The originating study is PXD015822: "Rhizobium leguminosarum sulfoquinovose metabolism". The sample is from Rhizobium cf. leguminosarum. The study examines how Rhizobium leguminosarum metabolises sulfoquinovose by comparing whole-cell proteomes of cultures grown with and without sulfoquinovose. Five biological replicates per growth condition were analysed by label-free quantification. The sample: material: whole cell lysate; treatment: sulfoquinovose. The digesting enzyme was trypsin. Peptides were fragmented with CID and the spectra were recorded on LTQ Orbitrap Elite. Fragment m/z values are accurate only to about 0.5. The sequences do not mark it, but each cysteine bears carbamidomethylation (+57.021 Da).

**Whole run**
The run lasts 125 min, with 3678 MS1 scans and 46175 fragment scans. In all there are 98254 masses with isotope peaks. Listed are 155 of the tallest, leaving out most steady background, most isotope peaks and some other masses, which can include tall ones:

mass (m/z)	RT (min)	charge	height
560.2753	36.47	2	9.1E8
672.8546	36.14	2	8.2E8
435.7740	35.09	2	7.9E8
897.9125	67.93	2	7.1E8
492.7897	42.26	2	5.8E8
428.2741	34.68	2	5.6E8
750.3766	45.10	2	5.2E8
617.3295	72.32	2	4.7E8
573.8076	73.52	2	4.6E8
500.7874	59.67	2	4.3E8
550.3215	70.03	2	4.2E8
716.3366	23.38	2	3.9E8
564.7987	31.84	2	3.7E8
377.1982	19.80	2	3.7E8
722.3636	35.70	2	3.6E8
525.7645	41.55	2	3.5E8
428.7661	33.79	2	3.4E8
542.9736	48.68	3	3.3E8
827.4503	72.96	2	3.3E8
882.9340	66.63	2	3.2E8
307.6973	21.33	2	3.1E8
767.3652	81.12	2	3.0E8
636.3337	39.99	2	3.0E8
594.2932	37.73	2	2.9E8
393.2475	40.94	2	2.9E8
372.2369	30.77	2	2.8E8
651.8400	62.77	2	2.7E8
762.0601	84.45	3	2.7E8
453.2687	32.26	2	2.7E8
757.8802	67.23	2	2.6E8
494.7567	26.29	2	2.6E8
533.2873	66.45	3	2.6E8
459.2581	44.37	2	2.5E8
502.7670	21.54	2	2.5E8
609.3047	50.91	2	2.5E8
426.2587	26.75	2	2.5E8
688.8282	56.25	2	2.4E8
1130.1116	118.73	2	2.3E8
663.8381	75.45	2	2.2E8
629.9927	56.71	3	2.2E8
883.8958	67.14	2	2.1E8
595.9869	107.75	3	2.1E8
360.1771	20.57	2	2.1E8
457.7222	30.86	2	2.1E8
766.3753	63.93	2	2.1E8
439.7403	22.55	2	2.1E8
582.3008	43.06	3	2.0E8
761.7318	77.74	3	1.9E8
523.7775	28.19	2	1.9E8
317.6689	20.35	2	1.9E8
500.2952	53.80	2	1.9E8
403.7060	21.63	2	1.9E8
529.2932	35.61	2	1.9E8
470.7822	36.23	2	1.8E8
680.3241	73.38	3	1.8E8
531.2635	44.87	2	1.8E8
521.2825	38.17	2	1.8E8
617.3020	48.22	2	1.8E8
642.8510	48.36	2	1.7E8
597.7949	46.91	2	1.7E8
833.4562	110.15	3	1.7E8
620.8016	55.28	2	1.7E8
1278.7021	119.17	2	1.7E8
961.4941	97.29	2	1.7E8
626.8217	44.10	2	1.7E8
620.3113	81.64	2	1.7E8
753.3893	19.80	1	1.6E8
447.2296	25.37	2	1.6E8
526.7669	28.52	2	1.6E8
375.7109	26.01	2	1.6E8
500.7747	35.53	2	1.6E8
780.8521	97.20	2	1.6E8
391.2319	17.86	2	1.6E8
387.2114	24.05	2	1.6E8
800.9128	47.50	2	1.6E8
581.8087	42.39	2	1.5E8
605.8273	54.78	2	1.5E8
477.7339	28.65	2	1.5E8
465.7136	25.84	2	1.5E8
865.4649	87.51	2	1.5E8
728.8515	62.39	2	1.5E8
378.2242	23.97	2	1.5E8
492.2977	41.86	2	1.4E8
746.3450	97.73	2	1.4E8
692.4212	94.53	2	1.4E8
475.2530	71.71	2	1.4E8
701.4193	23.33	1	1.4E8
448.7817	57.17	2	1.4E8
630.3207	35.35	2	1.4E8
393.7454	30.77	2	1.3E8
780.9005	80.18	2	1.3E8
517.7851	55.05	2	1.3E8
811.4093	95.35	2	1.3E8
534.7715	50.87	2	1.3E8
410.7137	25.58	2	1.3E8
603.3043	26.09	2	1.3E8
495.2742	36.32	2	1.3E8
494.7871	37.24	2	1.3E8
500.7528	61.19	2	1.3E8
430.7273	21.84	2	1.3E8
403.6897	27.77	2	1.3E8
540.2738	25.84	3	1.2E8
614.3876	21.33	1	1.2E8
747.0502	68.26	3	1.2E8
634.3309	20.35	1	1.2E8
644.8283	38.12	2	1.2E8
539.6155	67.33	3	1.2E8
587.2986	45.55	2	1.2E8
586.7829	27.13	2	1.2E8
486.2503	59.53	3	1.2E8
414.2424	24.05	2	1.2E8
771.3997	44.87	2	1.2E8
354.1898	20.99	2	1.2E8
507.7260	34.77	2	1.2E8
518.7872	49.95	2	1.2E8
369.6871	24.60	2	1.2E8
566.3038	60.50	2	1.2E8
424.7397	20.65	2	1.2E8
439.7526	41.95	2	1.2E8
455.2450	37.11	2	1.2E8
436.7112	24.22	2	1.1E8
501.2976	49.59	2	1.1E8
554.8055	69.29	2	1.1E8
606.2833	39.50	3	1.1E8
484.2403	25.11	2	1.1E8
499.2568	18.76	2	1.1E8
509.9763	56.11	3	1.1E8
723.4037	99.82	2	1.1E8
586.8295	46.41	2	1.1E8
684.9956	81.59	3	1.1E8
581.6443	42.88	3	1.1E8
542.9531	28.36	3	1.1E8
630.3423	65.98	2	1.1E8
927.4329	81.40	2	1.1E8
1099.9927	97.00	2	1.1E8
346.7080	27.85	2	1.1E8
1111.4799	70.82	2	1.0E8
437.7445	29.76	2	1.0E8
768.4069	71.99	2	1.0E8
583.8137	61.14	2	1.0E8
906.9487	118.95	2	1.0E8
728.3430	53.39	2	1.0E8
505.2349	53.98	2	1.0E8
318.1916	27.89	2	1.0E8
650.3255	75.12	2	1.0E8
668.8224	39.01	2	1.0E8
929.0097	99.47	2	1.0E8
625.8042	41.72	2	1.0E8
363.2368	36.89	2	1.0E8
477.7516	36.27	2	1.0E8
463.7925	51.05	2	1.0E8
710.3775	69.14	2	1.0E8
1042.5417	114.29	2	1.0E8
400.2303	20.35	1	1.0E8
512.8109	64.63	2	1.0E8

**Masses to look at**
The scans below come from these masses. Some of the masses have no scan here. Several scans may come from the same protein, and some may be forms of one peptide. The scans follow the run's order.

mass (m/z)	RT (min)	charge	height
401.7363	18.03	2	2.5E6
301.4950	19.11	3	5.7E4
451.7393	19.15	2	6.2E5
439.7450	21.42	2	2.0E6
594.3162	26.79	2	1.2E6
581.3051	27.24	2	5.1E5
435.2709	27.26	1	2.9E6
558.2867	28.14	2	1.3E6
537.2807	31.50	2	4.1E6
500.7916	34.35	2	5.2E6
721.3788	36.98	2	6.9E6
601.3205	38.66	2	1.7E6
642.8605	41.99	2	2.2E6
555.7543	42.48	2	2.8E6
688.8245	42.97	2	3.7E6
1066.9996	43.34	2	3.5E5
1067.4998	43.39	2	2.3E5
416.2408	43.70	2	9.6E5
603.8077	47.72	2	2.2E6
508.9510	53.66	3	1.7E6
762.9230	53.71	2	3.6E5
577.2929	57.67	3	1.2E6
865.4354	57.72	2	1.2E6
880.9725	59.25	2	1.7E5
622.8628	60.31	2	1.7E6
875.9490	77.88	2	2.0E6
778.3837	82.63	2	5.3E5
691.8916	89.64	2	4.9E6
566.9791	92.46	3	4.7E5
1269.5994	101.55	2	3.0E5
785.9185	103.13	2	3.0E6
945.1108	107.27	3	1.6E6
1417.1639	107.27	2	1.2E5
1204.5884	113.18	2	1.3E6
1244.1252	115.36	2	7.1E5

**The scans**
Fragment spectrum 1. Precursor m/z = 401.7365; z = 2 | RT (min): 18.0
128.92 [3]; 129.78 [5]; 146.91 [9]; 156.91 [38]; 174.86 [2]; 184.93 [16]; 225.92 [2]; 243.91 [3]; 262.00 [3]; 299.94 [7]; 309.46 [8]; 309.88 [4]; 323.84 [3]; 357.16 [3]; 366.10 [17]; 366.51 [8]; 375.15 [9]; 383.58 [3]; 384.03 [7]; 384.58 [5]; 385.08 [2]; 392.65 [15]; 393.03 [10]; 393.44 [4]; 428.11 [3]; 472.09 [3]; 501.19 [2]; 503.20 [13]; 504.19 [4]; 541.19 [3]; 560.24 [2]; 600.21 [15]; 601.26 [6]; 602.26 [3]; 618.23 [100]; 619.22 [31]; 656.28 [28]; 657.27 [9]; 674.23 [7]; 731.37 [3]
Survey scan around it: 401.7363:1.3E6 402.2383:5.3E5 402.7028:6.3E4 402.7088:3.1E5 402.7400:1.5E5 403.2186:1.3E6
Best hit: AIDKLDK
How sure: 99%
Source protein: Histidine--tRNA ligase (hisS, A0A8G2MNI3, Rhizobium leguminosarum)
Fragment ions:
  146.91 y1
  262.00 y2
  375.15 y3
  503.20 y4
  618.23 y5
  731.37 y6
  366.10 y6^2
  184.93 b2
  299.94 b3
  428.11 b4
  541.19 b5
  656.28 b6
  128.92 y1-H2O
  600.21 y5-H2O
  156.91 a2
  392.65 prec-H2O^2
  504.19 y4 iso1
  619.22 y5 iso1
  657.27 b6 iso1

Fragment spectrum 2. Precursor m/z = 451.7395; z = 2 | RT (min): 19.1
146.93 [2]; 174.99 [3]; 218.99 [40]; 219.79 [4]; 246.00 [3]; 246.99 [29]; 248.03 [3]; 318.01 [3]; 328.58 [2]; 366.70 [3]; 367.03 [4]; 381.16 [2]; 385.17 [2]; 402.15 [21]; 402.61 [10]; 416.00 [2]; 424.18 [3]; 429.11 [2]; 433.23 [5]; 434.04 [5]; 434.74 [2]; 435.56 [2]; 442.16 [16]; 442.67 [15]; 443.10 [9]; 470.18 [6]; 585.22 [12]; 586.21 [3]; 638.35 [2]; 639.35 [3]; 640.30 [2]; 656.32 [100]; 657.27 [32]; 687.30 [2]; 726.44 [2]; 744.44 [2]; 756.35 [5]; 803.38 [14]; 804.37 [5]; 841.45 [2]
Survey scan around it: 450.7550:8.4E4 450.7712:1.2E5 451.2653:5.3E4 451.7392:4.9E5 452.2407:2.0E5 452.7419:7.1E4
Best hit: VFADSHVK
How sure: 99%
Source protein: BtpA/SgcQ family protein (HLI17_12245, A0A7Y2W5A8, Rhizobium laguerreae)
Fragment ions:
  246.00 y2
  470.18 y4
  585.22 y5
  656.32 y6
  328.58 y6^2
  803.38 y7
  402.15 y7^2
  246.99 b2
  318.01 b3
  433.23 b4
  756.35 b7
  638.35 y6-H2O
  218.99 a2
  442.67 prec-H2O^2
  586.21 y5 iso1
  804.37 y7 iso1

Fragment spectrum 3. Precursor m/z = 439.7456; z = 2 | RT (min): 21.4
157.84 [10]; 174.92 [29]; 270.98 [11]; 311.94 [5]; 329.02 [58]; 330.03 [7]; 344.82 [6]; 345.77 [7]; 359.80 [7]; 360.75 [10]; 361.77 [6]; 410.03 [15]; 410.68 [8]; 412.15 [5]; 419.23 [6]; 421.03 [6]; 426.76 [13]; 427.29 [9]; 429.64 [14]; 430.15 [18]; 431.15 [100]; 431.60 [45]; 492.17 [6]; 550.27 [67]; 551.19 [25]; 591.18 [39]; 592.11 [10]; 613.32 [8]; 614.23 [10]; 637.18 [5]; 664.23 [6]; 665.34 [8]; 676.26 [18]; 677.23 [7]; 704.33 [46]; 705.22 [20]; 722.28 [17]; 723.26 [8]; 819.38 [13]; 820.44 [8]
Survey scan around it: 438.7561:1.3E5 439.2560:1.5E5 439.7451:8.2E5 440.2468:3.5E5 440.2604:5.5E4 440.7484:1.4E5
Best hit: RGDYVIR
How sure: 99%
Source protein: Histidine--tRNA ligase (hisS, A0A8G2MNI3, Rhizobium leguminosarum)
Fragment ions:
  174.92 y1
  550.27 y4
  665.34 y5
  722.28 y6
  329.02 b3
  492.17 b4
  591.18 b5
  704.33 b6
  311.94 b3-NH3
  676.26 a6
  431.60 prec-NH3^2
  551.19 y4 iso1
  592.11 b5 iso1
  723.26 y6 iso1

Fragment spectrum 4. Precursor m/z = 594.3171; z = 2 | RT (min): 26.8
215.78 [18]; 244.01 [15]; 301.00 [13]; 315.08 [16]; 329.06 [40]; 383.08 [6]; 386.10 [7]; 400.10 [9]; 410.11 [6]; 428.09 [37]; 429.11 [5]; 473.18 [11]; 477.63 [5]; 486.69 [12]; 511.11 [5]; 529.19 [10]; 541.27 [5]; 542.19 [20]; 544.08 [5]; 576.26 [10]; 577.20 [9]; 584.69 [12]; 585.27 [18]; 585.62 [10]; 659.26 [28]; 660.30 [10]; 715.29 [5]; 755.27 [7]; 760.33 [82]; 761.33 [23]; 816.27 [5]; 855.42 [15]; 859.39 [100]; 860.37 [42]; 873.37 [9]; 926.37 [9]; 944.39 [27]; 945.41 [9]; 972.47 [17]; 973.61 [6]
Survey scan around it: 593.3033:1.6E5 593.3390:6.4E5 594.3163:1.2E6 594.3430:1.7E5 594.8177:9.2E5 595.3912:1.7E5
Best hit: SGAIVTDASAAPK
How sure: 99%
Source protein: Flp pilus assembly protein CpaB (DLJ82_3199, A0A2Z4YK45, Rhizobium leguminosarum)
Fragment ions:
  244.01 y2
  315.08 y3
  386.10 y4
  473.18 y5
  544.08 y6
  659.26 y7
  760.33 y8
  859.39 y9
  972.47 y10
  486.69 y10^2
  329.06 b4
  428.09 b5
  529.19 b6
  715.29 b8
  873.37 b10
  944.39 b11
  477.63 y10-H2O^2
  410.11 b5-H2O
  511.11 b6-H2O
  855.42 b10-H2O
  926.37 b11-H2O
  400.10 a5
  585.27 prec-H2O^2
  429.11 b5 iso1
  660.30 y7 iso1
  761.33 y8 iso1
  860.37 y9 iso1
  945.41 b11 iso1
  973.61 y10 iso1

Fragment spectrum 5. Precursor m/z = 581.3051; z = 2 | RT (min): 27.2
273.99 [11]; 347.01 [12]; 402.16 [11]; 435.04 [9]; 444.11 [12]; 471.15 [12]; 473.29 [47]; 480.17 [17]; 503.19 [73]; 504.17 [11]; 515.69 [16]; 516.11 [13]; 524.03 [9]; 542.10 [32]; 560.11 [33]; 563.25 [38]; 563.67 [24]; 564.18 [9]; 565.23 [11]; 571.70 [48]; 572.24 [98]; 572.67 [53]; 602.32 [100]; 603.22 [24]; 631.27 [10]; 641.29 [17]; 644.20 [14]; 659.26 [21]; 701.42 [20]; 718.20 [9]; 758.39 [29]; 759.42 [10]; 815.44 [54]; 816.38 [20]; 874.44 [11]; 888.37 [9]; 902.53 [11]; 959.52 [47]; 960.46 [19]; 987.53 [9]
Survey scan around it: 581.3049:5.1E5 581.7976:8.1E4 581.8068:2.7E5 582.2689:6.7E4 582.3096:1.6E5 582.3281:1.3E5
Best hit: MAGSGGVVTQVR
How sure: 99%
Source protein: Flp pilus assembly protein CpaB (DLJ82_3199, A0A2Z4YK45, Rhizobium leguminosarum)
Fragment ions:
  402.16 y3
  503.19 y4
  602.32 y5
  701.42 y6
  758.39 y7
  815.44 y8
  902.53 y9
  959.52 y10
  480.17 y10^2
  515.69 y11^2
  347.01 b4
  560.11 b7
  659.26 b8
  888.37 b10
  987.53 b11
  542.10 b7-H2O
  641.29 b8-H2O
  631.27 a8
  572.24 prec-H2O^2
  504.17 y4 iso1
  603.22 y5 iso1
  759.42 y7 iso1
  816.38 y8 iso1
  960.46 y10 iso1

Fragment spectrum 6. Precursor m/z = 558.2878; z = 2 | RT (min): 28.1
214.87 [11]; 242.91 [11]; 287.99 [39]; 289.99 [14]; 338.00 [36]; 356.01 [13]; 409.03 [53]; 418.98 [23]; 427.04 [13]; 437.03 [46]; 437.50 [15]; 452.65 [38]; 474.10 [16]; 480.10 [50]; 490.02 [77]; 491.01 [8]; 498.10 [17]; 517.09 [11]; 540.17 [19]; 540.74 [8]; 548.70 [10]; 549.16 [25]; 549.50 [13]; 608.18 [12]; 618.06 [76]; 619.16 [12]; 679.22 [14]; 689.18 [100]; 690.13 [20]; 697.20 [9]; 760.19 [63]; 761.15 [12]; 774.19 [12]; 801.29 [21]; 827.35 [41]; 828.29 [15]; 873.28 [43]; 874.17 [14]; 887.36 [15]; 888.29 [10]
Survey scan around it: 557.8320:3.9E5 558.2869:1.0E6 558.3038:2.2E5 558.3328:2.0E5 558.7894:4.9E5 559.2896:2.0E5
Best hit: EILAAQAEDR
How sure: 99%
Source protein: Histidine--tRNA ligase (hisS, A0A8G2MNI3, Rhizobium leguminosarum)
Fragment ions:
  289.99 y2
  418.98 y3
  490.02 y4
  618.06 y5
  689.18 y6
  760.19 y7
  873.28 y8
  437.03 y8^2
  242.91 b2
  356.01 b3
  427.04 b4
  498.10 b5
  697.20 b7
  338.00 b3-H2O
  409.03 b4-H2O
  480.10 b5-H2O
  608.18 b6-H2O
  679.22 b7-H2O
  549.16 prec-H2O^2
  491.01 y4 iso1
  619.16 y5 iso1
  690.13 y6 iso1
  761.15 y7 iso1
  874.17 y8 iso1

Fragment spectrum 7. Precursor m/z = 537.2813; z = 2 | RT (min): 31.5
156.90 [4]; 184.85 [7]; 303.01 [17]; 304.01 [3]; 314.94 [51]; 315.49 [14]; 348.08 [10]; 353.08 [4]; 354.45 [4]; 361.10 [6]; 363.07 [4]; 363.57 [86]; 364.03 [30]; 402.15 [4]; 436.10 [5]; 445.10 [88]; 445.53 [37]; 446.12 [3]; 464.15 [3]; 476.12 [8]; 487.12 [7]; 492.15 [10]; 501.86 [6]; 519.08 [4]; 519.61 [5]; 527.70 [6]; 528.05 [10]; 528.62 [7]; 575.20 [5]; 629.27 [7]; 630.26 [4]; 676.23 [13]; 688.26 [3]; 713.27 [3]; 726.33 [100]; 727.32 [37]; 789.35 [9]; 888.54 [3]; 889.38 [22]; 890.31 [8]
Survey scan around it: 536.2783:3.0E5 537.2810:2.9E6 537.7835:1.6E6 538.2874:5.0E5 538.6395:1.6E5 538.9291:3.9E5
Best hit: VGGALTVEDGR
How sure: 65%
Source protein: RidA family protein (GR257_33725, A0A7K3VT74, Rhizobium leguminosarum), if the peptide is right
Fragment ions:
  476.12 y4
  575.20 y5
  676.23 y6
  789.35 y7
  528.05 prec-H2O^2

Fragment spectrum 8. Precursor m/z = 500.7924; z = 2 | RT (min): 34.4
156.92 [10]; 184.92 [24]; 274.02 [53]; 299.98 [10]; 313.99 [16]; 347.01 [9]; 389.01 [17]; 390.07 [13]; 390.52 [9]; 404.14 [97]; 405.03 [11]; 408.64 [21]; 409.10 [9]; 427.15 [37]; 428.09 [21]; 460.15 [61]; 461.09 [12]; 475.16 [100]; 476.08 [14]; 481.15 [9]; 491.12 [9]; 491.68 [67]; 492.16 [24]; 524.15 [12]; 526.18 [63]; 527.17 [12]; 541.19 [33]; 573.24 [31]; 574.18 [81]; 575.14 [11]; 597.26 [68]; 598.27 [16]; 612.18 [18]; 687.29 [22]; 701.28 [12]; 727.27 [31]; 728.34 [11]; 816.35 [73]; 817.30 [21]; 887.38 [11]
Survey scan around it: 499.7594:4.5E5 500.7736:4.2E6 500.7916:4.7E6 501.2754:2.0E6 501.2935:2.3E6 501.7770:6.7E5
Best hit: LAELVAGTAR
How sure: 99%
Source protein: Histidine--tRNA ligase (hisS, A0A8G2MNI3, Rhizobium leguminosarum)
Fragment ions:
  347.01 y3
  404.14 y4
  475.16 y5
  574.18 y6
  687.29 y7
  816.35 y8
  408.64 y8^2
  887.38 y9
  184.92 b2
  313.99 b3
  427.15 b4
  526.18 b5
  597.26 b6
  409.10 b4-H2O
  156.92 y1-H2O or a2
  491.68 prec-H2O^2
  405.03 y4 iso1
  476.08 y5 iso1
  527.17 b5 iso1
  575.14 y6 iso1
  598.27 b6 iso1
  817.30 y8 iso1

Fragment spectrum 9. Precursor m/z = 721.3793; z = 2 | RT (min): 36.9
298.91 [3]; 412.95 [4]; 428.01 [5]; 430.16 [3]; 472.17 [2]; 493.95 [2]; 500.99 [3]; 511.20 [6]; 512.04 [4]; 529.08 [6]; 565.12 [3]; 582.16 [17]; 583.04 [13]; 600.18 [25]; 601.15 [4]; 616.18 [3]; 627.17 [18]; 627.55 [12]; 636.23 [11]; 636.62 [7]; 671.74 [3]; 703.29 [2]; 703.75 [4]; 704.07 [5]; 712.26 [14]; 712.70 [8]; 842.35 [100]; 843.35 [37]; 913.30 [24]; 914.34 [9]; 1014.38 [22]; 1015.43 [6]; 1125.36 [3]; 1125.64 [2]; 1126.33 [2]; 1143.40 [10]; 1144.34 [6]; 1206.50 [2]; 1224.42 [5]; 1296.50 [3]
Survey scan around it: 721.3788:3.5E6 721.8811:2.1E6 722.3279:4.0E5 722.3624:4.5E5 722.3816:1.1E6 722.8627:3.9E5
Best hit: VAQETAPEADLVAK
How sure: 99%
Source protein: Histidine--tRNA ligase (hisS, A0A8G2MNI3, Rhizobium leguminosarum)
Fragment ions:
  430.16 y4
  616.18 y6
  842.35 y8
  913.30 y9
  1014.38 y10
  1143.40 y11
  636.23 y12^2
  671.74 y13^2
  428.01 b4
  529.08 b5
  600.18 b6
  1125.36 b11
  1224.42 b12
  627.17 y12-H2O^2
  511.20 b5-H2O
  582.16 b6-H2O
  1206.50 b12-H2O
  712.26 prec-H2O^2
  601.15 b6 iso1
  843.35 y8 iso1
  914.34 y9 iso1
  1015.43 y10 iso1
  1144.34 y11 iso1

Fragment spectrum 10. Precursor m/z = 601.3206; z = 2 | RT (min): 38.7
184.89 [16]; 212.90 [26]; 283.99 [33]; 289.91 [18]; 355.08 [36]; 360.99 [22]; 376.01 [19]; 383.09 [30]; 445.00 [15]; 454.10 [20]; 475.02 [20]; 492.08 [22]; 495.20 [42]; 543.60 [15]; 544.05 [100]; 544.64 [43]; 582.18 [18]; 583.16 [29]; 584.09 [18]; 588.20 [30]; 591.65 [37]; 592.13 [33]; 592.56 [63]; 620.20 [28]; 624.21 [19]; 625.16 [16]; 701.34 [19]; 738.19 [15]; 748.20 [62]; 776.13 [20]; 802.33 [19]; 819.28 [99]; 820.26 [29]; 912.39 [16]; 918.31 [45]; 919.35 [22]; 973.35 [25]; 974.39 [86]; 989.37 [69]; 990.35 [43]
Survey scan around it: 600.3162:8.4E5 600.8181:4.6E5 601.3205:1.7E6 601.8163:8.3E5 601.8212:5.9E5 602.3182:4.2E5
Best hit: VLAVAQQMADR
How sure: 99%
Source protein: Flp pilus assembly protein CpaB (DLJ82_3199, A0A2Z4YK45, Rhizobium leguminosarum)
Fragment ions:
  289.91 y2
  360.99 y3
  492.08 y4
  620.20 y5
  748.20 y6
  819.28 y7
  918.31 y8
  989.37 y9
  495.20 y9^2
  212.90 b2
  283.99 b3
  383.09 b4
  454.10 b5
  582.18 b6
  912.39 b9
  475.02 y4-NH3
  184.89 a2
  592.56 prec-H2O^2
  820.26 y7 iso1
  919.35 y8 iso1
  990.35 y9 iso1

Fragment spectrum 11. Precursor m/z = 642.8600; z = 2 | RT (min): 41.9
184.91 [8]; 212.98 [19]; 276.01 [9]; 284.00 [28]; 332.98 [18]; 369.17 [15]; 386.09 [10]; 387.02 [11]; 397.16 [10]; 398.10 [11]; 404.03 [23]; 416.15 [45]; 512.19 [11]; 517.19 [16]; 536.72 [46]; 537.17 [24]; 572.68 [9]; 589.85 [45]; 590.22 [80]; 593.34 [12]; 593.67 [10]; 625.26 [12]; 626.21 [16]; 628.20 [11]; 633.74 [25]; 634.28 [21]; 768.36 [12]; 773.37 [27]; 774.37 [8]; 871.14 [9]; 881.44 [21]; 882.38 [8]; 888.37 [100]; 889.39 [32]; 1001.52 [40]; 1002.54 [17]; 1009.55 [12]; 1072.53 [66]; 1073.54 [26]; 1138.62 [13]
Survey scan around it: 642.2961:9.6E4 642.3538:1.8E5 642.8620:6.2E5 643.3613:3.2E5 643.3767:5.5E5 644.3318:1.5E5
Best hit: VLAIDQQIQEK
How sure: 99%
Source protein: Flp pilus assembly protein CpaB (DLJ82_3199, A0A2Z4YK45, Rhizobium leguminosarum)
Fragment ions:
  276.01 y2
  404.03 y3
  517.19 y4
  773.37 y6
  888.37 y7
  1001.52 y8
  1072.53 y9
  536.72 y9^2
  593.34 y10^2
  212.98 b2
  284.00 b3
  397.16 b4
  512.19 b5
  768.36 b7
  881.44 b8
  1009.55 b9
  1138.62 b10
  386.09 y3-H2O
  628.20 y5-NH3
  369.17 a4
  387.02 y3-NH3 or y6^2
  633.74 prec-H2O^2
  774.37 y6 iso1
  882.38 b8 iso1
  889.39 y7 iso1
  1002.54 y8 iso1
  1073.54 y9 iso1

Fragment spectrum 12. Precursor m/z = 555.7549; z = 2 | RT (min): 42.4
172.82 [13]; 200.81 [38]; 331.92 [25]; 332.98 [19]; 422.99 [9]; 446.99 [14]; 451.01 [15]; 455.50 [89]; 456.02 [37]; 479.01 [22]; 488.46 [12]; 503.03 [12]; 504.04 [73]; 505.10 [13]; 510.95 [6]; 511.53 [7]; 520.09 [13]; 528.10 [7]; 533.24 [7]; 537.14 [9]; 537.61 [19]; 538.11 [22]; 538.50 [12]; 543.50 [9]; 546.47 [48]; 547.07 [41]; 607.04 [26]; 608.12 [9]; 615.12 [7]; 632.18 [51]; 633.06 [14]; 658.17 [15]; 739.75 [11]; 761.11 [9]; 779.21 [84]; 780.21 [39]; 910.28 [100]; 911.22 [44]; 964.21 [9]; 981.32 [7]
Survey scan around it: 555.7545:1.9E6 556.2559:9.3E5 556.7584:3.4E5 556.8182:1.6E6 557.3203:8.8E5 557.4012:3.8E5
Best hit: AEMFQGNWK
How sure: 99%
Source protein: Histidine--tRNA ligase (hisS, A0A8G2MNI3, Rhizobium leguminosarum)
Fragment ions:
  332.98 y2
  446.99 y3
  504.04 y4
  632.18 y5
  779.21 y6
  910.28 y7
  455.50 y7^2
  520.09 y8^2
  200.81 b2
  331.92 b3
  479.01 b4
  607.04 b5
  964.21 b8
  615.12 y5-NH3
  510.95 y8-H2O^2
  761.11 b7-NH3
  172.82 a2
  451.01 a4
  546.47 prec-H2O^2
  505.10 y4 iso1
  608.12 b5 iso1
  633.06 y5 iso1
  780.21 y6 iso1
  911.22 y7 iso1

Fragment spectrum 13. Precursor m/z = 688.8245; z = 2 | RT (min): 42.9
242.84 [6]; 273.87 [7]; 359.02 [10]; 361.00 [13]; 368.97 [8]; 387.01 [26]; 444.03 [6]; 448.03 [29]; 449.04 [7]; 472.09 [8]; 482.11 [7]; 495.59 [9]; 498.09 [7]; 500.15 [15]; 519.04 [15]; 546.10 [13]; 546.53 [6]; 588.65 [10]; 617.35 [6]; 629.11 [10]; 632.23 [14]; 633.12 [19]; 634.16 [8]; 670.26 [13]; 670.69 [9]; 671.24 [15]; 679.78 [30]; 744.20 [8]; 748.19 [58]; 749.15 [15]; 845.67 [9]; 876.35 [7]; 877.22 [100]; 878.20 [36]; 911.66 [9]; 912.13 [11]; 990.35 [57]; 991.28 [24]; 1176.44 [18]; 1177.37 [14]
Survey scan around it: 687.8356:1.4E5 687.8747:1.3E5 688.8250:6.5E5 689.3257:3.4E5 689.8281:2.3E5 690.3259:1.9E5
Best hit: LSGEIEDNASWR
How sure: 99%
Source protein: Histidine--tRNA ligase (hisS, A0A8G2MNI3, Rhizobium leguminosarum)
Fragment ions:
  361.00 y2
  448.03 y3
  519.04 y4
  633.12 y5
  748.19 y6
  877.22 y7
  990.35 y8
  495.59 y8^2
  1176.44 y10
  588.65 y10^2
  632.23 y11^2
  387.01 b4
  500.15 b5
  629.11 b6
  744.20 b7
  368.97 b4-H2O
  482.11 b5-H2O
  359.02 a4
  472.09 a5
  679.78 prec-H2O^2
  449.04 y3 iso1
  634.16 y5 iso1
  749.15 y6 iso1
  878.20 y7 iso1
  991.28 y8 iso1
  1177.37 y10 iso1

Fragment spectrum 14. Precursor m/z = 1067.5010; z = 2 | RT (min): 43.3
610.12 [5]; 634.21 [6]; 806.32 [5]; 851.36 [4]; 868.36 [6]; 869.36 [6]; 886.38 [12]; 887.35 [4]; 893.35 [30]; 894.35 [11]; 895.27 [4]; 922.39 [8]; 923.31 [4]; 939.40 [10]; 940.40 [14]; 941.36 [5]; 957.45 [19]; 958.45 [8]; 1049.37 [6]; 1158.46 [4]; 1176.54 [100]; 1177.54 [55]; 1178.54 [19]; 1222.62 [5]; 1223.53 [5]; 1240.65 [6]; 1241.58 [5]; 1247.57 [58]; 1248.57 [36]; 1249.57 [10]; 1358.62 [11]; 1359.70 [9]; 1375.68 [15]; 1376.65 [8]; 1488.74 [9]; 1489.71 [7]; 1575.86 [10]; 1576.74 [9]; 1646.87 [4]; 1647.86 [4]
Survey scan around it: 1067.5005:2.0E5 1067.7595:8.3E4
Best hit: LSGNDASLQAPSVSGDAESAEK with an M+1 precursor
How sure: 90%
Source protein: RNA polymerase sigma factor (DLJ82_2859, A0A2Z4YGP8, Rhizobium leguminosarum)
Fragment ions:
  634.21 y6
  806.32 y8
  893.35 y9
  1176.54 y12
  1247.57 y13
  1375.68 y14
  1488.74 y15
  1575.86 y16
  1646.87 y17
  886.38 b9
  957.45 b10
  1240.65 b13
  1158.46 y12-H2O
  1358.62 y14-NH3
  868.36 b9-H2O
  869.36 b9-NH3
  939.40 b10-H2O
  940.40 b10-NH3
  1222.62 b13-H2O
  1223.53 b13-NH3
  887.35 b9 iso1
  894.35 y9 iso1
  941.36 b10-NH3 iso1
  958.45 b10 iso1
  1177.54 y12 iso1
  1241.58 b13 iso1
  1248.57 y13 iso1
  1359.70 y14-NH3 iso1
  1376.65 y14 iso1
  1489.71 y15 iso1
  1576.74 y16 iso1
  1647.86 y17 iso1

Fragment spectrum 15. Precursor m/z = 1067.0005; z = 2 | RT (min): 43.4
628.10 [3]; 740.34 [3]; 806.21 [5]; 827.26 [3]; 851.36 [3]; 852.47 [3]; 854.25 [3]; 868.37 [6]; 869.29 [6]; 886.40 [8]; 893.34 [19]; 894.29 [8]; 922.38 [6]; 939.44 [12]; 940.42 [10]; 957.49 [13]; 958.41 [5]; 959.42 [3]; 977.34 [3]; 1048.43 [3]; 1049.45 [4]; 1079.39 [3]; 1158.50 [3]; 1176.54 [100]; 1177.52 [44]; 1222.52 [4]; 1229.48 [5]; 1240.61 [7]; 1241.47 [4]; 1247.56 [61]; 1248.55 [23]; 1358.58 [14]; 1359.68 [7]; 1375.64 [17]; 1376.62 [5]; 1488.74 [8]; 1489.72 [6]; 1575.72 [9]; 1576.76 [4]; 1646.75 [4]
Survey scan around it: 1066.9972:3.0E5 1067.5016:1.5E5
Best hit: LSGNDASLQAPSVSGDAESAEK
How sure: 90%
Source protein: RNA polymerase sigma factor (DLJ82_2859, A0A2Z4YGP8, Rhizobium leguminosarum)
Fragment ions:
  806.21 y8
  893.34 y9
  1079.39 y11
  1176.54 y12
  1247.56 y13
  1375.64 y14
  1488.74 y15
  1575.72 y16
  1646.75 y17
  886.40 b9
  957.49 b10
  1240.61 b13
  1158.50 y12-H2O
  1229.48 y13-H2O
  1358.58 y14-NH3
  628.10 b7-NH3
  740.34 b8-H2O
  868.37 b9-H2O
  939.44 b10-H2O
  1222.52 b13-H2O
  894.29 y9 iso1
  958.41 b10 iso1
  1177.52 y12 iso1
  1241.47 b13 iso1
  1248.55 y13 iso1
  1359.68 y14-NH3 iso1
  1376.62 y14 iso1
  1489.72 y15 iso1
  1576.76 y16 iso1

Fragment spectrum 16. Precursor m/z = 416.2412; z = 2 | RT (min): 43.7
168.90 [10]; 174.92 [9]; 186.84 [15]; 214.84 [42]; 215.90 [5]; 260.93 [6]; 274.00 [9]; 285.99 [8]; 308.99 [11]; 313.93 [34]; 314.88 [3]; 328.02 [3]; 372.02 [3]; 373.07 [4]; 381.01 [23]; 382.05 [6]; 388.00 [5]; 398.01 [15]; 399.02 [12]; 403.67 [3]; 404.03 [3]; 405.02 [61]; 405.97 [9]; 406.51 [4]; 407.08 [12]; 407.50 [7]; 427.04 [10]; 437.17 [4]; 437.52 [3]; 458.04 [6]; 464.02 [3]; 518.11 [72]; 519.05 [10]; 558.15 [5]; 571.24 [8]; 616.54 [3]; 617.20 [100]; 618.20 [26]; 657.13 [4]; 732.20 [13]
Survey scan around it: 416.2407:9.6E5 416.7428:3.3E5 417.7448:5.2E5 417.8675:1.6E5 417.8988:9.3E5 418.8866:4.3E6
Best hit: VDVIMVR
How sure: 99%
Source protein: Flp pilus assembly protein CpaB (DLJ82_3199, A0A2Z4YK45, Rhizobium leguminosarum)
Fragment ions:
  174.92 y1
  274.00 y2
  405.02 y3
  518.11 y4
  617.20 y5
  308.99 y5^2
  732.20 y6
  214.84 b2
  313.93 b3
  427.04 b4
  558.15 b5
  657.13 b6
  388.00 y3-NH3
  186.84 a2
  285.99 a3
  407.08 prec-H2O^2
  405.97 y3 iso1
  519.05 y4 iso1
  618.20 y5 iso1

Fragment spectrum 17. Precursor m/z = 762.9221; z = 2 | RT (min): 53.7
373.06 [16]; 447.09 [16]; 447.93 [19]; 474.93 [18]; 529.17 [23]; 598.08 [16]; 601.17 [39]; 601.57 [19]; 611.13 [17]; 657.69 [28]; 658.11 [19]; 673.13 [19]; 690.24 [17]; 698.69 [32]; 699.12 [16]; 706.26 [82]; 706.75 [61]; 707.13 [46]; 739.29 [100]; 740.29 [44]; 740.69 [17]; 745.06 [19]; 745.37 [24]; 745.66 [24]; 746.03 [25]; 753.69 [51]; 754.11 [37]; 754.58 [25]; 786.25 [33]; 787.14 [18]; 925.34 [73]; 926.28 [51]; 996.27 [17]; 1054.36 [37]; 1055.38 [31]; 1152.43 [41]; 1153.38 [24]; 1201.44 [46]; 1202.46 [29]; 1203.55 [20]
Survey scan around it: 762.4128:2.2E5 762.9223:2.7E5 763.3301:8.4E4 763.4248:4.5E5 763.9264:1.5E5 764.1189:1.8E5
Best hit: LPIFEGEPIRPEK
How sure: 99%
Source protein: Flp pilus assembly protein CpaB (DLJ82_3199, A0A2Z4YK45, Rhizobium leguminosarum)
Fragment ions:
  373.06 y3
  529.17 y4
  739.29 y6
  925.34 y8
  1054.36 y9
  1201.44 y10
  601.17 y10^2
  657.69 y11^2
  706.26 y12^2
  786.25 b7
  996.27 b9
  1152.43 b10
  753.69 prec-H2O^2
  740.29 y6 iso1
  787.14 b7 iso1
  926.28 y8 iso1
  1153.38 b10 iso1
  1202.46 y10 iso1

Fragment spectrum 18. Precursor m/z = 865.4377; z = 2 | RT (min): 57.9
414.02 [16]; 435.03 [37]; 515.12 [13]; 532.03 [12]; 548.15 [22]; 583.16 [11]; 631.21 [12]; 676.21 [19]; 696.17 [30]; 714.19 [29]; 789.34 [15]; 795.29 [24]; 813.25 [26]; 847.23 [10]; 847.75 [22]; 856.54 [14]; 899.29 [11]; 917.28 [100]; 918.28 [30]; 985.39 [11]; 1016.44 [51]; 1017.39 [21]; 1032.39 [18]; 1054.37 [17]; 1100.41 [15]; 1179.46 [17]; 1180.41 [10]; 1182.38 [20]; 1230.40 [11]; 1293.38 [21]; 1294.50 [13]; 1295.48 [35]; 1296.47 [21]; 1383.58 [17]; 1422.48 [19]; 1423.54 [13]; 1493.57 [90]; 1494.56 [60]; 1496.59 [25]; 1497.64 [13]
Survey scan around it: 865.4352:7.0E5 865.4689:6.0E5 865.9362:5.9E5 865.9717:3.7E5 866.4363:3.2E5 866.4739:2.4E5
Best hit: HVAENFNEIQLPYR
How sure: 99%
Source protein: Histidine--tRNA ligase (hisS, A0A8G2MNI3, Rhizobium leguminosarum)
Fragment ions:
  435.03 y3
  548.15 y4
  676.21 y5
  789.34 y6
  1032.39 y8
  1179.46 y9
  1293.38 y10
  1422.48 y11
  1493.57 y12
  1054.37 b9
  1182.38 b10
  1295.48 b11
  856.54 prec-H2O^2
  1180.41 y9 iso1
  1294.50 y10 iso1
  1296.47 b11 iso1
  1423.54 y11 iso1
  1494.56 y12 iso1

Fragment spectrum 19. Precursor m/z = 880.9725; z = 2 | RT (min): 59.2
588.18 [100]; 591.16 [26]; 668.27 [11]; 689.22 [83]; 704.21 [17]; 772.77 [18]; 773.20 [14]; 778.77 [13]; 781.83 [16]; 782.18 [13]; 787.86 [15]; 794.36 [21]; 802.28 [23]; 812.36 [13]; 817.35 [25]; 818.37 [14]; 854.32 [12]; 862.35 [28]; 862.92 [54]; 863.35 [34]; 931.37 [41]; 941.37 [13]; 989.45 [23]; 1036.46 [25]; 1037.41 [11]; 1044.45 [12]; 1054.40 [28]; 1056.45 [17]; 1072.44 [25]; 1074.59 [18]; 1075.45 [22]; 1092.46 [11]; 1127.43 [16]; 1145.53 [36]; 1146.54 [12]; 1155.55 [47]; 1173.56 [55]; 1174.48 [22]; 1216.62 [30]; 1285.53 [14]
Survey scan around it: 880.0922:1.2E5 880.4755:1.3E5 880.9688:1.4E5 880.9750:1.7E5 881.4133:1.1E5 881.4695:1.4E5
Best hit: SVVGTTATLELTPDQTK
How sure: 90%
Source protein: Flp pilus assembly protein CpaB (DLJ82_3199, A0A2Z4YK45, Rhizobium leguminosarum)
Fragment ions:
  588.18 y5
  689.22 y6
  802.28 y7
  931.37 y8
  1044.45 y9
  1145.53 y10
  1216.62 y11
  787.86 y15^2
  1072.44 b11
  1173.56 b12
  812.36 b9-H2O
  941.37 b10-H2O
  1054.40 b11-H2O
  1155.55 b12-H2O
  1146.54 y10 iso1
  1174.48 b12 iso1

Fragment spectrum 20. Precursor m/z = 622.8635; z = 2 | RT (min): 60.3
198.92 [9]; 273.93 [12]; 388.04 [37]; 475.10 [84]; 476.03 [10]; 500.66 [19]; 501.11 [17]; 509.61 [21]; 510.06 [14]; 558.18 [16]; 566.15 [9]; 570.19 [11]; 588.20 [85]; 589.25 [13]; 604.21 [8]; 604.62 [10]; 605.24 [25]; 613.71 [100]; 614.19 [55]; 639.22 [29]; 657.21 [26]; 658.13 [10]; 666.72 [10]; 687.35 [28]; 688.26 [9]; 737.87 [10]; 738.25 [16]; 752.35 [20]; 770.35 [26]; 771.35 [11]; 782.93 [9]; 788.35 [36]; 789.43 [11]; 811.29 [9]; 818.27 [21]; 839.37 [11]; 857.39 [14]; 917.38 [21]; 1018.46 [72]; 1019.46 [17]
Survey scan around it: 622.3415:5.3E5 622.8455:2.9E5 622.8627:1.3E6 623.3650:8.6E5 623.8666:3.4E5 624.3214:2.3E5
Best hit: LITETVLSNVR
How sure: 99%
Source protein: Flp pilus assembly protein CpaB (DLJ82_3199, A0A2Z4YK45, Rhizobium leguminosarum)
Fragment ions:
  273.93 y2
  388.04 y3
  475.10 y4
  588.20 y5
  687.35 y6
  788.35 y7
  917.38 y8
  1018.46 y9
  509.61 y9^2
  566.15 y10^2
  558.18 b5
  657.21 b6
  770.35 b7
  857.39 b8
  570.19 y5-H2O
  639.22 b6-H2O
  752.35 b7-H2O
  839.37 b8-H2O
  613.71 prec-H2O^2
  476.03 y4 iso1
  589.25 y5 iso1
  658.13 b6 iso1
  688.26 y6 iso1
  789.43 y7 iso1
  1019.46 y9 iso1

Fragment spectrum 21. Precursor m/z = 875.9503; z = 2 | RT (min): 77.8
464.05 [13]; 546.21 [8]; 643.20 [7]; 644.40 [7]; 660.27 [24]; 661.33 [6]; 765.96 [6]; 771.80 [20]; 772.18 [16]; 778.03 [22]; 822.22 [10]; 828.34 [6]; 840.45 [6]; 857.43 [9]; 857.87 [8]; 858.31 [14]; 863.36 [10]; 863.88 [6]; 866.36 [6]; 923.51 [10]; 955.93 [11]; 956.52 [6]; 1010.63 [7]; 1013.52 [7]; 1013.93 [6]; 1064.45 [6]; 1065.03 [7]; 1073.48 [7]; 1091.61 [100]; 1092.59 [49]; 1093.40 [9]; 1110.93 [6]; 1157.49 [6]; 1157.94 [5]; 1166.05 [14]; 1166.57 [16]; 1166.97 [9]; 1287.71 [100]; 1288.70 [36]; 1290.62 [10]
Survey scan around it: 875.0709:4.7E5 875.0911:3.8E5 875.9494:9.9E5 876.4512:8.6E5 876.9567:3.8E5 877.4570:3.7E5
Best hit: FMGQPVPATGFSIGVSR
How sure: 90%
Source protein: Histidine--tRNA ligase (hisS, A0A8G2MNI3, Rhizobium leguminosarum)
Fragment ions:
  923.51 y9
  1091.61 y11
  546.21 y11^2
  1287.71 y13
  644.40 y13^2
  464.05 b4
  660.27 b6
  828.34 b8
  1073.48 y11-H2O
  643.20 b6-NH3
  661.33 b6 iso1
  1092.59 y11 iso1
  1288.70 y13 iso1

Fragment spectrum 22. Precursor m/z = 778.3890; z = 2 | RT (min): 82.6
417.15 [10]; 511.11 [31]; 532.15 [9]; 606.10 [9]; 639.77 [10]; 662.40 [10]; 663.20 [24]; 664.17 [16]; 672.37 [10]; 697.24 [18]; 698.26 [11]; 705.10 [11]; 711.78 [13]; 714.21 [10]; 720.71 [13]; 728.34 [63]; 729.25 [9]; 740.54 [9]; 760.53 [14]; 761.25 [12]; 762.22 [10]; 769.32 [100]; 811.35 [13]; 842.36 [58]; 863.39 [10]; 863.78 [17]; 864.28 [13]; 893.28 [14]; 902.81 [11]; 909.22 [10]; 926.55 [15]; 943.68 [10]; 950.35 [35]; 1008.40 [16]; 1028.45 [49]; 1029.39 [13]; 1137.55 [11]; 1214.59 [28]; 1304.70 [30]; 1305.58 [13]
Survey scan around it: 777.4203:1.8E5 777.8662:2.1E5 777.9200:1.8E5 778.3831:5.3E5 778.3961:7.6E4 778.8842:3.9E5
Best hit: QGGVWWNPVDIER
How sure: 90%
Source protein: BtpA/SgcQ family protein (HLI17_12245, A0A7Y2W5A8, Rhizobium laguerreae)
Fragment ions:
  417.15 y3
  532.15 y4
  728.34 y6
  842.36 y7
  1028.45 y8
  1214.59 y9
  714.21 b6
  511.11 b5-NH3
  697.24 b6-NH3
  811.35 b7-NH3
  769.32 prec-H2O^2
  729.25 y6 iso1
  1029.39 y8 iso1

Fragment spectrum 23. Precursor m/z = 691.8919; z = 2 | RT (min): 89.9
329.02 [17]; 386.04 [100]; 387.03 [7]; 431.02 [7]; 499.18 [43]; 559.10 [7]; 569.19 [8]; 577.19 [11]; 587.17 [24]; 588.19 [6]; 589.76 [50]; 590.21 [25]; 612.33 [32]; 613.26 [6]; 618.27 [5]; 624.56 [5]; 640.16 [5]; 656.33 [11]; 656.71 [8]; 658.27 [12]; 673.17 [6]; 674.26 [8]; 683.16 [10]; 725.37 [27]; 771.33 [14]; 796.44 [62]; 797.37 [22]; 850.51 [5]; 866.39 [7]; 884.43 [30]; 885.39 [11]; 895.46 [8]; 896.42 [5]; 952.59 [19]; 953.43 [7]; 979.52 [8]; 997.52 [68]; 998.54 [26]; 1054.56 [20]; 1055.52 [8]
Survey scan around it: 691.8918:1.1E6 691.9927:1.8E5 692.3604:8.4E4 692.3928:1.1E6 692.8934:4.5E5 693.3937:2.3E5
Best hit: FGPEGVALLLGPGR
How sure: 99%
Source protein: Histidine--tRNA ligase (hisS, A0A8G2MNI3, Rhizobium leguminosarum)
Fragment ions:
  329.02 y3
  386.04 y4
  499.18 y5
  612.33 y6
  725.37 y7
  796.44 y8
  895.46 y9
  952.59 y10
  589.76 y12^2
  618.27 y13^2
  431.02 b4
  587.17 b6
  658.27 b7
  771.33 b8
  884.43 b9
  997.52 b10
  1054.56 b11
  569.19 b6-H2O
  640.16 b7-H2O
  866.39 b9-H2O
  979.52 b10-H2O
  559.10 a6
  683.16 prec-H2O^2
  387.03 y4 iso1
  588.19 b6 iso1
  613.26 y6 iso1
  797.37 y8 iso1
  885.39 b9 iso1
  896.42 y9 iso1
  953.43 y10 iso1
  998.54 b10 iso1
  1055.52 b11 iso1

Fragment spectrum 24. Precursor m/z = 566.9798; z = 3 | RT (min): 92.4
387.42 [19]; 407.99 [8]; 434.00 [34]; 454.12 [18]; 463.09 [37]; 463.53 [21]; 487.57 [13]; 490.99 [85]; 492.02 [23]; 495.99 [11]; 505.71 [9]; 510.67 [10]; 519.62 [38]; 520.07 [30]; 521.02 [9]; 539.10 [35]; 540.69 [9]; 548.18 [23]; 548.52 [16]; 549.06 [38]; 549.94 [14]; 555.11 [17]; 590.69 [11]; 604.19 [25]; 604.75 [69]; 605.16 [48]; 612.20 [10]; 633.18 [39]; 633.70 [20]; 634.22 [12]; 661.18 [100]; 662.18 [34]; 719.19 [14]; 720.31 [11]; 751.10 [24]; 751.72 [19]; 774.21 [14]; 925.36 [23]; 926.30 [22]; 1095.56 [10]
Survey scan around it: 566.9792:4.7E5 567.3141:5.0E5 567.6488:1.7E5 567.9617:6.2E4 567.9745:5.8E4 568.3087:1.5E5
Best hit: KVLDGVLEAIGLGGDDK
How sure: 99%
Source protein: Histidine--tRNA ligase (hisS, A0A8G2MNI3, Rhizobium leguminosarum)
Fragment ions:
  434.00 y4
  490.99 y5
  604.19 y6
  661.18 y7
  774.21 y8
  487.57 y10^2
  612.20 b6
  925.36 b9
  463.09 b9^2
  519.62 b10^2
  1095.56 b11
  548.18 b11^2
  604.75 b12^2
  633.18 b13^2
  719.19 b15^2
  454.12 b9-H2O^2
  510.67 b10-H2O^2
  492.02 y5 iso1
  662.18 y7 iso1

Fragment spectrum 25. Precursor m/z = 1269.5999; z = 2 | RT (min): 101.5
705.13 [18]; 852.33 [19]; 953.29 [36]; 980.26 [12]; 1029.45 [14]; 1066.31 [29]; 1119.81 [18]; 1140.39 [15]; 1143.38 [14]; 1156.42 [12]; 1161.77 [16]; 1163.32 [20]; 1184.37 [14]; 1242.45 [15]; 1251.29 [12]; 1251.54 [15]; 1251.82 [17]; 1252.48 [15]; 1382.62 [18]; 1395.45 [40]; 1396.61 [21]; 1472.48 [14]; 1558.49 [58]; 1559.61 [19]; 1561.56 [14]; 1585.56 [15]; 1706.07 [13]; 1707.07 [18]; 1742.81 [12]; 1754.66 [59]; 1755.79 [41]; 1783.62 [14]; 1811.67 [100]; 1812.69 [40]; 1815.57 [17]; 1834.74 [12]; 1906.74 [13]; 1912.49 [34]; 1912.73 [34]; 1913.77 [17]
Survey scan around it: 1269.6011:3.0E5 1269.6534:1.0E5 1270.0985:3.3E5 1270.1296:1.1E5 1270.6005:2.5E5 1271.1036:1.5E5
Best hit: GLEYYTGPVYEAELTFDVTNEK
How sure: 99%
Source protein: Histidine--tRNA ligase (hisS, A0A8G2MNI3, Rhizobium leguminosarum)
Fragment ions:
  705.13 y6
  852.33 y7
  953.29 y8
  1066.31 y9
  1395.45 y12
  1558.49 y13
  1754.66 y15
  1811.67 y16
  1912.73 y17
  1119.81 y19^2
  1184.37 y20^2
  980.26 b9
  1143.38 b10
  1472.48 b13
  1585.56 b14
  1029.45 y18-H2O^2
  1815.57 b16-H2O
  1396.61 y12 iso1
  1559.61 y13 iso1
  1755.79 y15 iso1
  1812.69 y16 iso1
  1913.77 y17 iso1

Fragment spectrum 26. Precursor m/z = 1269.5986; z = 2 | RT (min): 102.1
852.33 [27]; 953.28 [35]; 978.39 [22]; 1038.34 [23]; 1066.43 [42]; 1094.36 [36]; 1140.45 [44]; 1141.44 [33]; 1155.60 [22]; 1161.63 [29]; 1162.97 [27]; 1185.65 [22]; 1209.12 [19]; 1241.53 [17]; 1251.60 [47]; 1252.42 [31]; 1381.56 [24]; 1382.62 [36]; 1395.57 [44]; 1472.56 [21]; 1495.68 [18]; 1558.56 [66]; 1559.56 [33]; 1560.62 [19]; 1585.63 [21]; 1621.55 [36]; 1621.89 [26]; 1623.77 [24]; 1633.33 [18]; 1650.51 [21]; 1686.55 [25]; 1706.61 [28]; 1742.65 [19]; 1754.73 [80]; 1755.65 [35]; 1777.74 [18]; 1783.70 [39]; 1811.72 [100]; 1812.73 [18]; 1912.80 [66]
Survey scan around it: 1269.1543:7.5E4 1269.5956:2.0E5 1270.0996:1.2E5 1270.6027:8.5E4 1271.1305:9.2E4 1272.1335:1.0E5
Same precursor as scan 25. The peaks in common include that scan's y7, y8, y9, y12, y13, y15, y16 and y17.
Best hit: GLEYYTGPVYEAELTFDVTNEK
How sure: 90%
Source protein: Histidine--tRNA ligase (hisS, A0A8G2MNI3, Rhizobium leguminosarum)
Fragment ions:
  852.33 y7
  953.28 y8
  1066.43 y9
  1395.57 y12
  1558.56 y13
  1754.73 y15
  1811.72 y16
  1912.80 y17
  1038.34 y18^2
  1241.53 y21^2
  1472.56 b13
  1585.63 b14
  1686.55 b15
  1559.56 y13 iso1
  1755.65 y15 iso1
  1812.73 y16 iso1

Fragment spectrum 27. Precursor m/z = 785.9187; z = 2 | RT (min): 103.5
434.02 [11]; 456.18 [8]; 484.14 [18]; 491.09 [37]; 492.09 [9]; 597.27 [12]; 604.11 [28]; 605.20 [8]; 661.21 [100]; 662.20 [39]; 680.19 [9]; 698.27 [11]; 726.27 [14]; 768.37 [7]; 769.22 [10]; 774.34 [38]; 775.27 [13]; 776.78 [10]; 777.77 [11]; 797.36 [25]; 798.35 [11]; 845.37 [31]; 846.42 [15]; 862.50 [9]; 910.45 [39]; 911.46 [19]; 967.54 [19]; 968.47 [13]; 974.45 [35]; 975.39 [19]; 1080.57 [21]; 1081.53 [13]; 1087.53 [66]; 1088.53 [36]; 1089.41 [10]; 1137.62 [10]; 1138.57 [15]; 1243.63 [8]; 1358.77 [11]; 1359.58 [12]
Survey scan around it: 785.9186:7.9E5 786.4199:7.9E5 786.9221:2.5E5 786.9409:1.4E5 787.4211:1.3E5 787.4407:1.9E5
Against scan 24, the neutral mass is about 128.09 Da lighter. Shared peaks include that scan's y4, y5, y6, y7 and y8. Shifted by that mass: scan 24's b6 to 484.14 (b5 here), b9 to 797.36 (b8 here), b11 to 967.54 (b10 here).
Best hit: VLDGVLEAIGLGGDDK
How sure: 99%
Source protein: Histidine--tRNA ligase (hisS, A0A8G2MNI3, Rhizobium leguminosarum)
Fragment ions:
  434.02 y4
  491.09 y5
  604.11 y6
  661.21 y7
  774.34 y8
  845.37 y9
  974.45 y10
  1087.53 y11
  1243.63 y13
  484.14 b5
  597.27 b6
  726.27 b7
  797.36 b8
  910.45 b9
  967.54 b10
  1080.57 b11
  1137.62 b12
  456.18 a5
  698.27 a7
  776.78 prec-H2O^2
  492.09 y5 iso1
  605.20 y6 iso1
  662.20 y7 iso1
  775.27 y8 iso1
  798.35 b8 iso1
  846.42 y9 iso1
  911.46 b9 iso1
  968.47 b10 iso1
  975.39 y10 iso1
  1081.53 b11 iso1
  1088.53 y11 iso1

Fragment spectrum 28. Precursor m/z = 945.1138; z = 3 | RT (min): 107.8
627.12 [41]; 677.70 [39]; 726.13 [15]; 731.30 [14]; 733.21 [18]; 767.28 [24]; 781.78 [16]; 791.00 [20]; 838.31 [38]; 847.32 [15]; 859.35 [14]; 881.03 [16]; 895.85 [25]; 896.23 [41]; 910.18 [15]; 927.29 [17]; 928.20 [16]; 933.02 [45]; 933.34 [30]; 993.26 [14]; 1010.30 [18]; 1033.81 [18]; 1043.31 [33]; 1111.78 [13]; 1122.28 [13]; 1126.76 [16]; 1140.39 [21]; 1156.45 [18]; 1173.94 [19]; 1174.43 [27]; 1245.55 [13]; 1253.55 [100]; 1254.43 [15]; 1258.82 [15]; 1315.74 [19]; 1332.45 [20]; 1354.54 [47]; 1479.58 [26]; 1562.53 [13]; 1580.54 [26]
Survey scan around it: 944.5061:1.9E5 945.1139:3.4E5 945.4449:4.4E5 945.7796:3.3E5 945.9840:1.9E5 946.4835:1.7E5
Best hit: EVYEHYGFDPLETPLFEYTDALGK
How sure: 90%
Source protein: Histidine--tRNA ligase (hisS, A0A8G2MNI3, Rhizobium leguminosarum)
Fragment ions:
  767.28 y7
  896.23 y8
  1043.31 y9
  1156.45 y10
  1253.55 y11
  627.12 y11^2
  1354.54 y12
  677.70 y12^2
  847.32 y15^2
  1140.39 b9
  1479.58 b12
  1580.54 b13
  791.00 b13^2
  1033.81 b17^2
  1258.82 b21^2
  1315.74 b22^2
  733.21 y13-H2O^2
  838.31 y15-H2O^2
  1122.28 b9-H2O
  1332.45 b11-H2O
  731.30 b12-H2O^2
  1562.53 b13-H2O
  781.78 b13-H2O^2
  895.85 b15^2 or y16-H2O^2
  1254.43 y11 iso1

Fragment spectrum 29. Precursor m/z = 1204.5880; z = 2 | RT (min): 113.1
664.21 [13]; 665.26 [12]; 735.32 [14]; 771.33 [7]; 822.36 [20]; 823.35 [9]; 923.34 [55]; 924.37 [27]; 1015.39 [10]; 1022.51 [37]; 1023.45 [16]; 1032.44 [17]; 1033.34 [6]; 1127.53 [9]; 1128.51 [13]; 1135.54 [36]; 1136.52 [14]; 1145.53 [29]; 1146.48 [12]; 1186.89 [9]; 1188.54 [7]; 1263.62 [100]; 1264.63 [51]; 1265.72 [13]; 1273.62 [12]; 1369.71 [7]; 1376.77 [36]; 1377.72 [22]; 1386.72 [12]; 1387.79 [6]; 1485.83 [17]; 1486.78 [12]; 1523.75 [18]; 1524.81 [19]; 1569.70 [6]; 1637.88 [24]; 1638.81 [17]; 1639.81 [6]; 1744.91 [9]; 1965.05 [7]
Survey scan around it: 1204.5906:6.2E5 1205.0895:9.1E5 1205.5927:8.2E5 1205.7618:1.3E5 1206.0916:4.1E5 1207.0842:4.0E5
Best hit: GGEGVEELNFIGALVTSAGYGPDR
How sure: 90%
Source protein: Histidine--tRNA ligase (hisS, A0A8G2MNI3, Rhizobium leguminosarum)
Fragment ions:
  664.21 y6
  735.32 y7
  822.36 y8
  923.34 y9
  1022.51 y10
  1135.54 y11
  1263.62 y13
  1376.77 y14
  1523.75 y15
  1637.88 y16
  771.33 b8
  1032.44 b10
  1145.53 b11
  1273.62 b13
  1386.72 b14
  1485.83 b15
  1744.91 b18
  1965.05 b20
  1188.54 y12-H2O
  1015.39 b10-NH3
  1127.53 b11-H2O
  1128.51 b11-NH3
  1369.71 b14-NH3
  1569.70 b16-NH3
  823.35 y8 iso1
  924.37 y9 iso1
  1023.45 y10 iso1
  1033.34 b10 iso1
  1136.52 y11 iso1
  1146.48 b11 iso1
  1264.63 y13 iso1
  1377.72 y14 iso1
  1387.79 b14 iso1
  1486.78 b15 iso1
  1524.81 y15 iso1
  1638.81 y16 iso1

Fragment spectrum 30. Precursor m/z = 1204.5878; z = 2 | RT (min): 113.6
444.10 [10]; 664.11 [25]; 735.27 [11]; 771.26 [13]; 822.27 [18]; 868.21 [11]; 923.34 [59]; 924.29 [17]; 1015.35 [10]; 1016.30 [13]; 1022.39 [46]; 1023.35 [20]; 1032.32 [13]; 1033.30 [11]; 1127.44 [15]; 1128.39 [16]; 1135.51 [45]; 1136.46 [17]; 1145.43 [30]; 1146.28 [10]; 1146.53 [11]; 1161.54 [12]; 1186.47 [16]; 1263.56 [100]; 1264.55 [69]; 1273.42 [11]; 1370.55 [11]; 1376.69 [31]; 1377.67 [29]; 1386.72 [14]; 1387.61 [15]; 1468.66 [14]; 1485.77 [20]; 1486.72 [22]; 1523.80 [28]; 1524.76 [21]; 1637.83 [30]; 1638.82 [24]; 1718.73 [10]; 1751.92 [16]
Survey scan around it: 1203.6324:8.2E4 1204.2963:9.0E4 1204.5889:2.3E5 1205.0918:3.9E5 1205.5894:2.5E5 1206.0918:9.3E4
Same precursor as scan 29. Shared peaks include scan 29's y8, y9, y10, y11, y13, y14, y15 and y16.
Best hit: GGEGVEELNFIGALVTSAGYGPDR
How sure: 90%
Source protein: Histidine--tRNA ligase (hisS, A0A8G2MNI3, Rhizobium leguminosarum)
Fragment ions:
  444.10 y4
  664.11 y6
  735.27 y7
  822.27 y8
  923.34 y9
  1022.39 y10
  1135.51 y11
  1263.56 y13
  1376.69 y14
  1523.80 y15
  1637.83 y16
  771.26 b8
  1032.32 b10
  1145.43 b11
  1273.42 b13
  1386.72 b14
  1485.77 b15
  868.21 b9-NH3
  1015.35 b10-NH3
  1127.44 b11-H2O
  1128.39 b11-NH3
  1468.66 b15-NH3
  924.29 y9 iso1
  1023.35 y10 iso1
  1136.46 y11 iso1
  1146.28 b11 iso1
  1264.55 y13 iso1
  1377.67 y14 iso1
  1486.72 b15 iso1
  1524.76 y15 iso1
  1638.82 y16 iso1

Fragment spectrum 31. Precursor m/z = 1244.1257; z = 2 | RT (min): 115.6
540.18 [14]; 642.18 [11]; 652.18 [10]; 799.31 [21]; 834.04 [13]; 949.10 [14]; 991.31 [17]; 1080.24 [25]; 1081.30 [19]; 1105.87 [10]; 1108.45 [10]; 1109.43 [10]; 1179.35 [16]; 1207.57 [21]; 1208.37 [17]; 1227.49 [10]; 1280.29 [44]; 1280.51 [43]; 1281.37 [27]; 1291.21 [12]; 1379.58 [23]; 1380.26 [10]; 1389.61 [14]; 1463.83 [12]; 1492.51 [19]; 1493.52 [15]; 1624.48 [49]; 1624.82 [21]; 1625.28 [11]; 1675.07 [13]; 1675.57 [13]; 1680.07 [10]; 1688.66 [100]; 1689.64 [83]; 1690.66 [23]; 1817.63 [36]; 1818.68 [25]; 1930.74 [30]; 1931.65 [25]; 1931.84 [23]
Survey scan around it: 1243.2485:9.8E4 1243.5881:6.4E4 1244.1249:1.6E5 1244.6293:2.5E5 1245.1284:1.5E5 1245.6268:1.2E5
Best hit: LGASEVIEPVLVTVMDGDVEAMGR
How sure: 90%
Source protein: Histidine--tRNA ligase (hisS, A0A8G2MNI3, Rhizobium leguminosarum)
Fragment ions:
  949.10 y9
  1080.24 y10
  1179.35 y11
  1280.29 y12
  1379.58 y13
  1492.51 y14
  1688.66 y16
  1817.63 y17
  1930.74 y18
  799.31 b8
  1108.45 b11
  1207.57 b12
  652.18 b7-H2O
  1389.61 b14-H2O
  642.18 a7
  1081.30 y10 iso1
  1208.37 b12 iso1
  1493.52 y14 iso1
  1689.64 y16 iso1
  1818.68 y17 iso1
  1931.65 y18 iso1

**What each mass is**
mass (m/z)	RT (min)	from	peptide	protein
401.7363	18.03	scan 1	AIDKLDK	hisS
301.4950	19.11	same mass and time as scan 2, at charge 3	VFADSHVK	BtpA/SgcQ family protein (A0A7Y2W5A8)
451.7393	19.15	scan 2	VFADSHVK	BtpA/SgcQ family protein (A0A7Y2W5A8)
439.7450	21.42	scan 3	RGDYVIR	hisS
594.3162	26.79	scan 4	SGAIVTDASAAPK	Flp pilus assembly protein CpaB (A0A2Z4YK45)
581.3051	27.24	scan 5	MAGSGGVVTQVR	Flp pilus assembly protein CpaB (A0A2Z4YK45)
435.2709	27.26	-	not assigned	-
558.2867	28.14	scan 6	EILAAQAEDR	hisS
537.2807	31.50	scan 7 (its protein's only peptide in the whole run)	VGGALTVEDGR (uncertain)	RidA family protein (A0A7K3VT74), if the peptide is right (rests on one peptide)
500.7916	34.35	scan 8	LAELVAGTAR	hisS
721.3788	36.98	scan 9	VAQETAPEADLVAK	hisS
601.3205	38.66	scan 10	VLAVAQQMADR	Flp pilus assembly protein CpaB (A0A2Z4YK45)
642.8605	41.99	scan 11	VLAIDQQIQEK	Flp pilus assembly protein CpaB (A0A2Z4YK45)
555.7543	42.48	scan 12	AEMFQGNWK	hisS
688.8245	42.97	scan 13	LSGEIEDNASWR	hisS
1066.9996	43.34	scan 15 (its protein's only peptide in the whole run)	LSGNDASLQAPSVSGDAESAEK	RNA polymerase sigma factor (A0A2Z4YGP8) (rests on one peptide)
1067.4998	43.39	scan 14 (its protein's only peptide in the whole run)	LSGNDASLQAPSVSGDAESAEK with an M+1 precursor	RNA polymerase sigma factor (A0A2Z4YGP8) (rests on one peptide)
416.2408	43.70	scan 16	VDVIMVR	Flp pilus assembly protein CpaB (A0A2Z4YK45)
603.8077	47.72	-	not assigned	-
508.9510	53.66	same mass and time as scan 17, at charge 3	LPIFEGEPIRPEK	Flp pilus assembly protein CpaB (A0A2Z4YK45)
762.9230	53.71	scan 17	LPIFEGEPIRPEK	Flp pilus assembly protein CpaB (A0A2Z4YK45)
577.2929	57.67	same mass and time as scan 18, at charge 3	HVAENFNEIQLPYR	hisS
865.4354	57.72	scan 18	HVAENFNEIQLPYR	hisS
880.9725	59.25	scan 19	SVVGTTATLELTPDQTK	Flp pilus assembly protein CpaB (A0A2Z4YK45)
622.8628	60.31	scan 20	LITETVLSNVR	Flp pilus assembly protein CpaB (A0A2Z4YK45)
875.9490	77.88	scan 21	FMGQPVPATGFSIGVSR	hisS
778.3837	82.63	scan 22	QGGVWWNPVDIER	BtpA/SgcQ family protein (A0A7Y2W5A8)
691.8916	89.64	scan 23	FGPEGVALLLGPGR	hisS
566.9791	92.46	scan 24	KVLDGVLEAIGLGGDDK	hisS
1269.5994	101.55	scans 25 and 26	GLEYYTGPVYEAELTFDVTNEK	hisS
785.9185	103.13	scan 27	VLDGVLEAIGLGGDDK	hisS
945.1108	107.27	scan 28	EVYEHYGFDPLETPLFEYTDALGK	hisS
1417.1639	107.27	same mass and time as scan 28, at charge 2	EVYEHYGFDPLETPLFEYTDALGK	hisS
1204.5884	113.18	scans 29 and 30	GGEGVEELNFIGALVTSAGYGPDR	hisS
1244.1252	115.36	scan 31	LGASEVIEPVLVTVMDGDVEAMGR	hisS

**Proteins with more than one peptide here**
- Scans 1, 3, 6, 8, 9, 12, 13, 18, 21, 23, 24, 25, 26, 27, 28, 29, 30 and 31: 16 peptides of Histidine--tRNA ligase (hisS, A0A8G2MNI3, Rhizobium leguminosarum). These scans cover residues 39-62, 98-111, 166-172, 177-193, 203-223, 260-293, 303-324, 346-362, 373-396, 411-419, 460-471, 475-488 and 491-500 of its 523 residues.
- Scans 2 and 22: 2 peptides of BtpA/SgcQ family protein (HLI17_12245, A0A7Y2W5A8, Rhizobium laguerreae). These scans cover residues 164-171 and 254-266 of its 280 residues.
- Scans 4, 5, 10, 11, 16, 17, 19 and 20: 8 peptides of Flp pilus assembly protein CpaB (DLJ82_3199, A0A2Z4YK45, Rhizobium leguminosarum). These scans cover residues 26-37, 100-112, 152-158, 166-187, 193-220 and 257-269 of its 271 residues.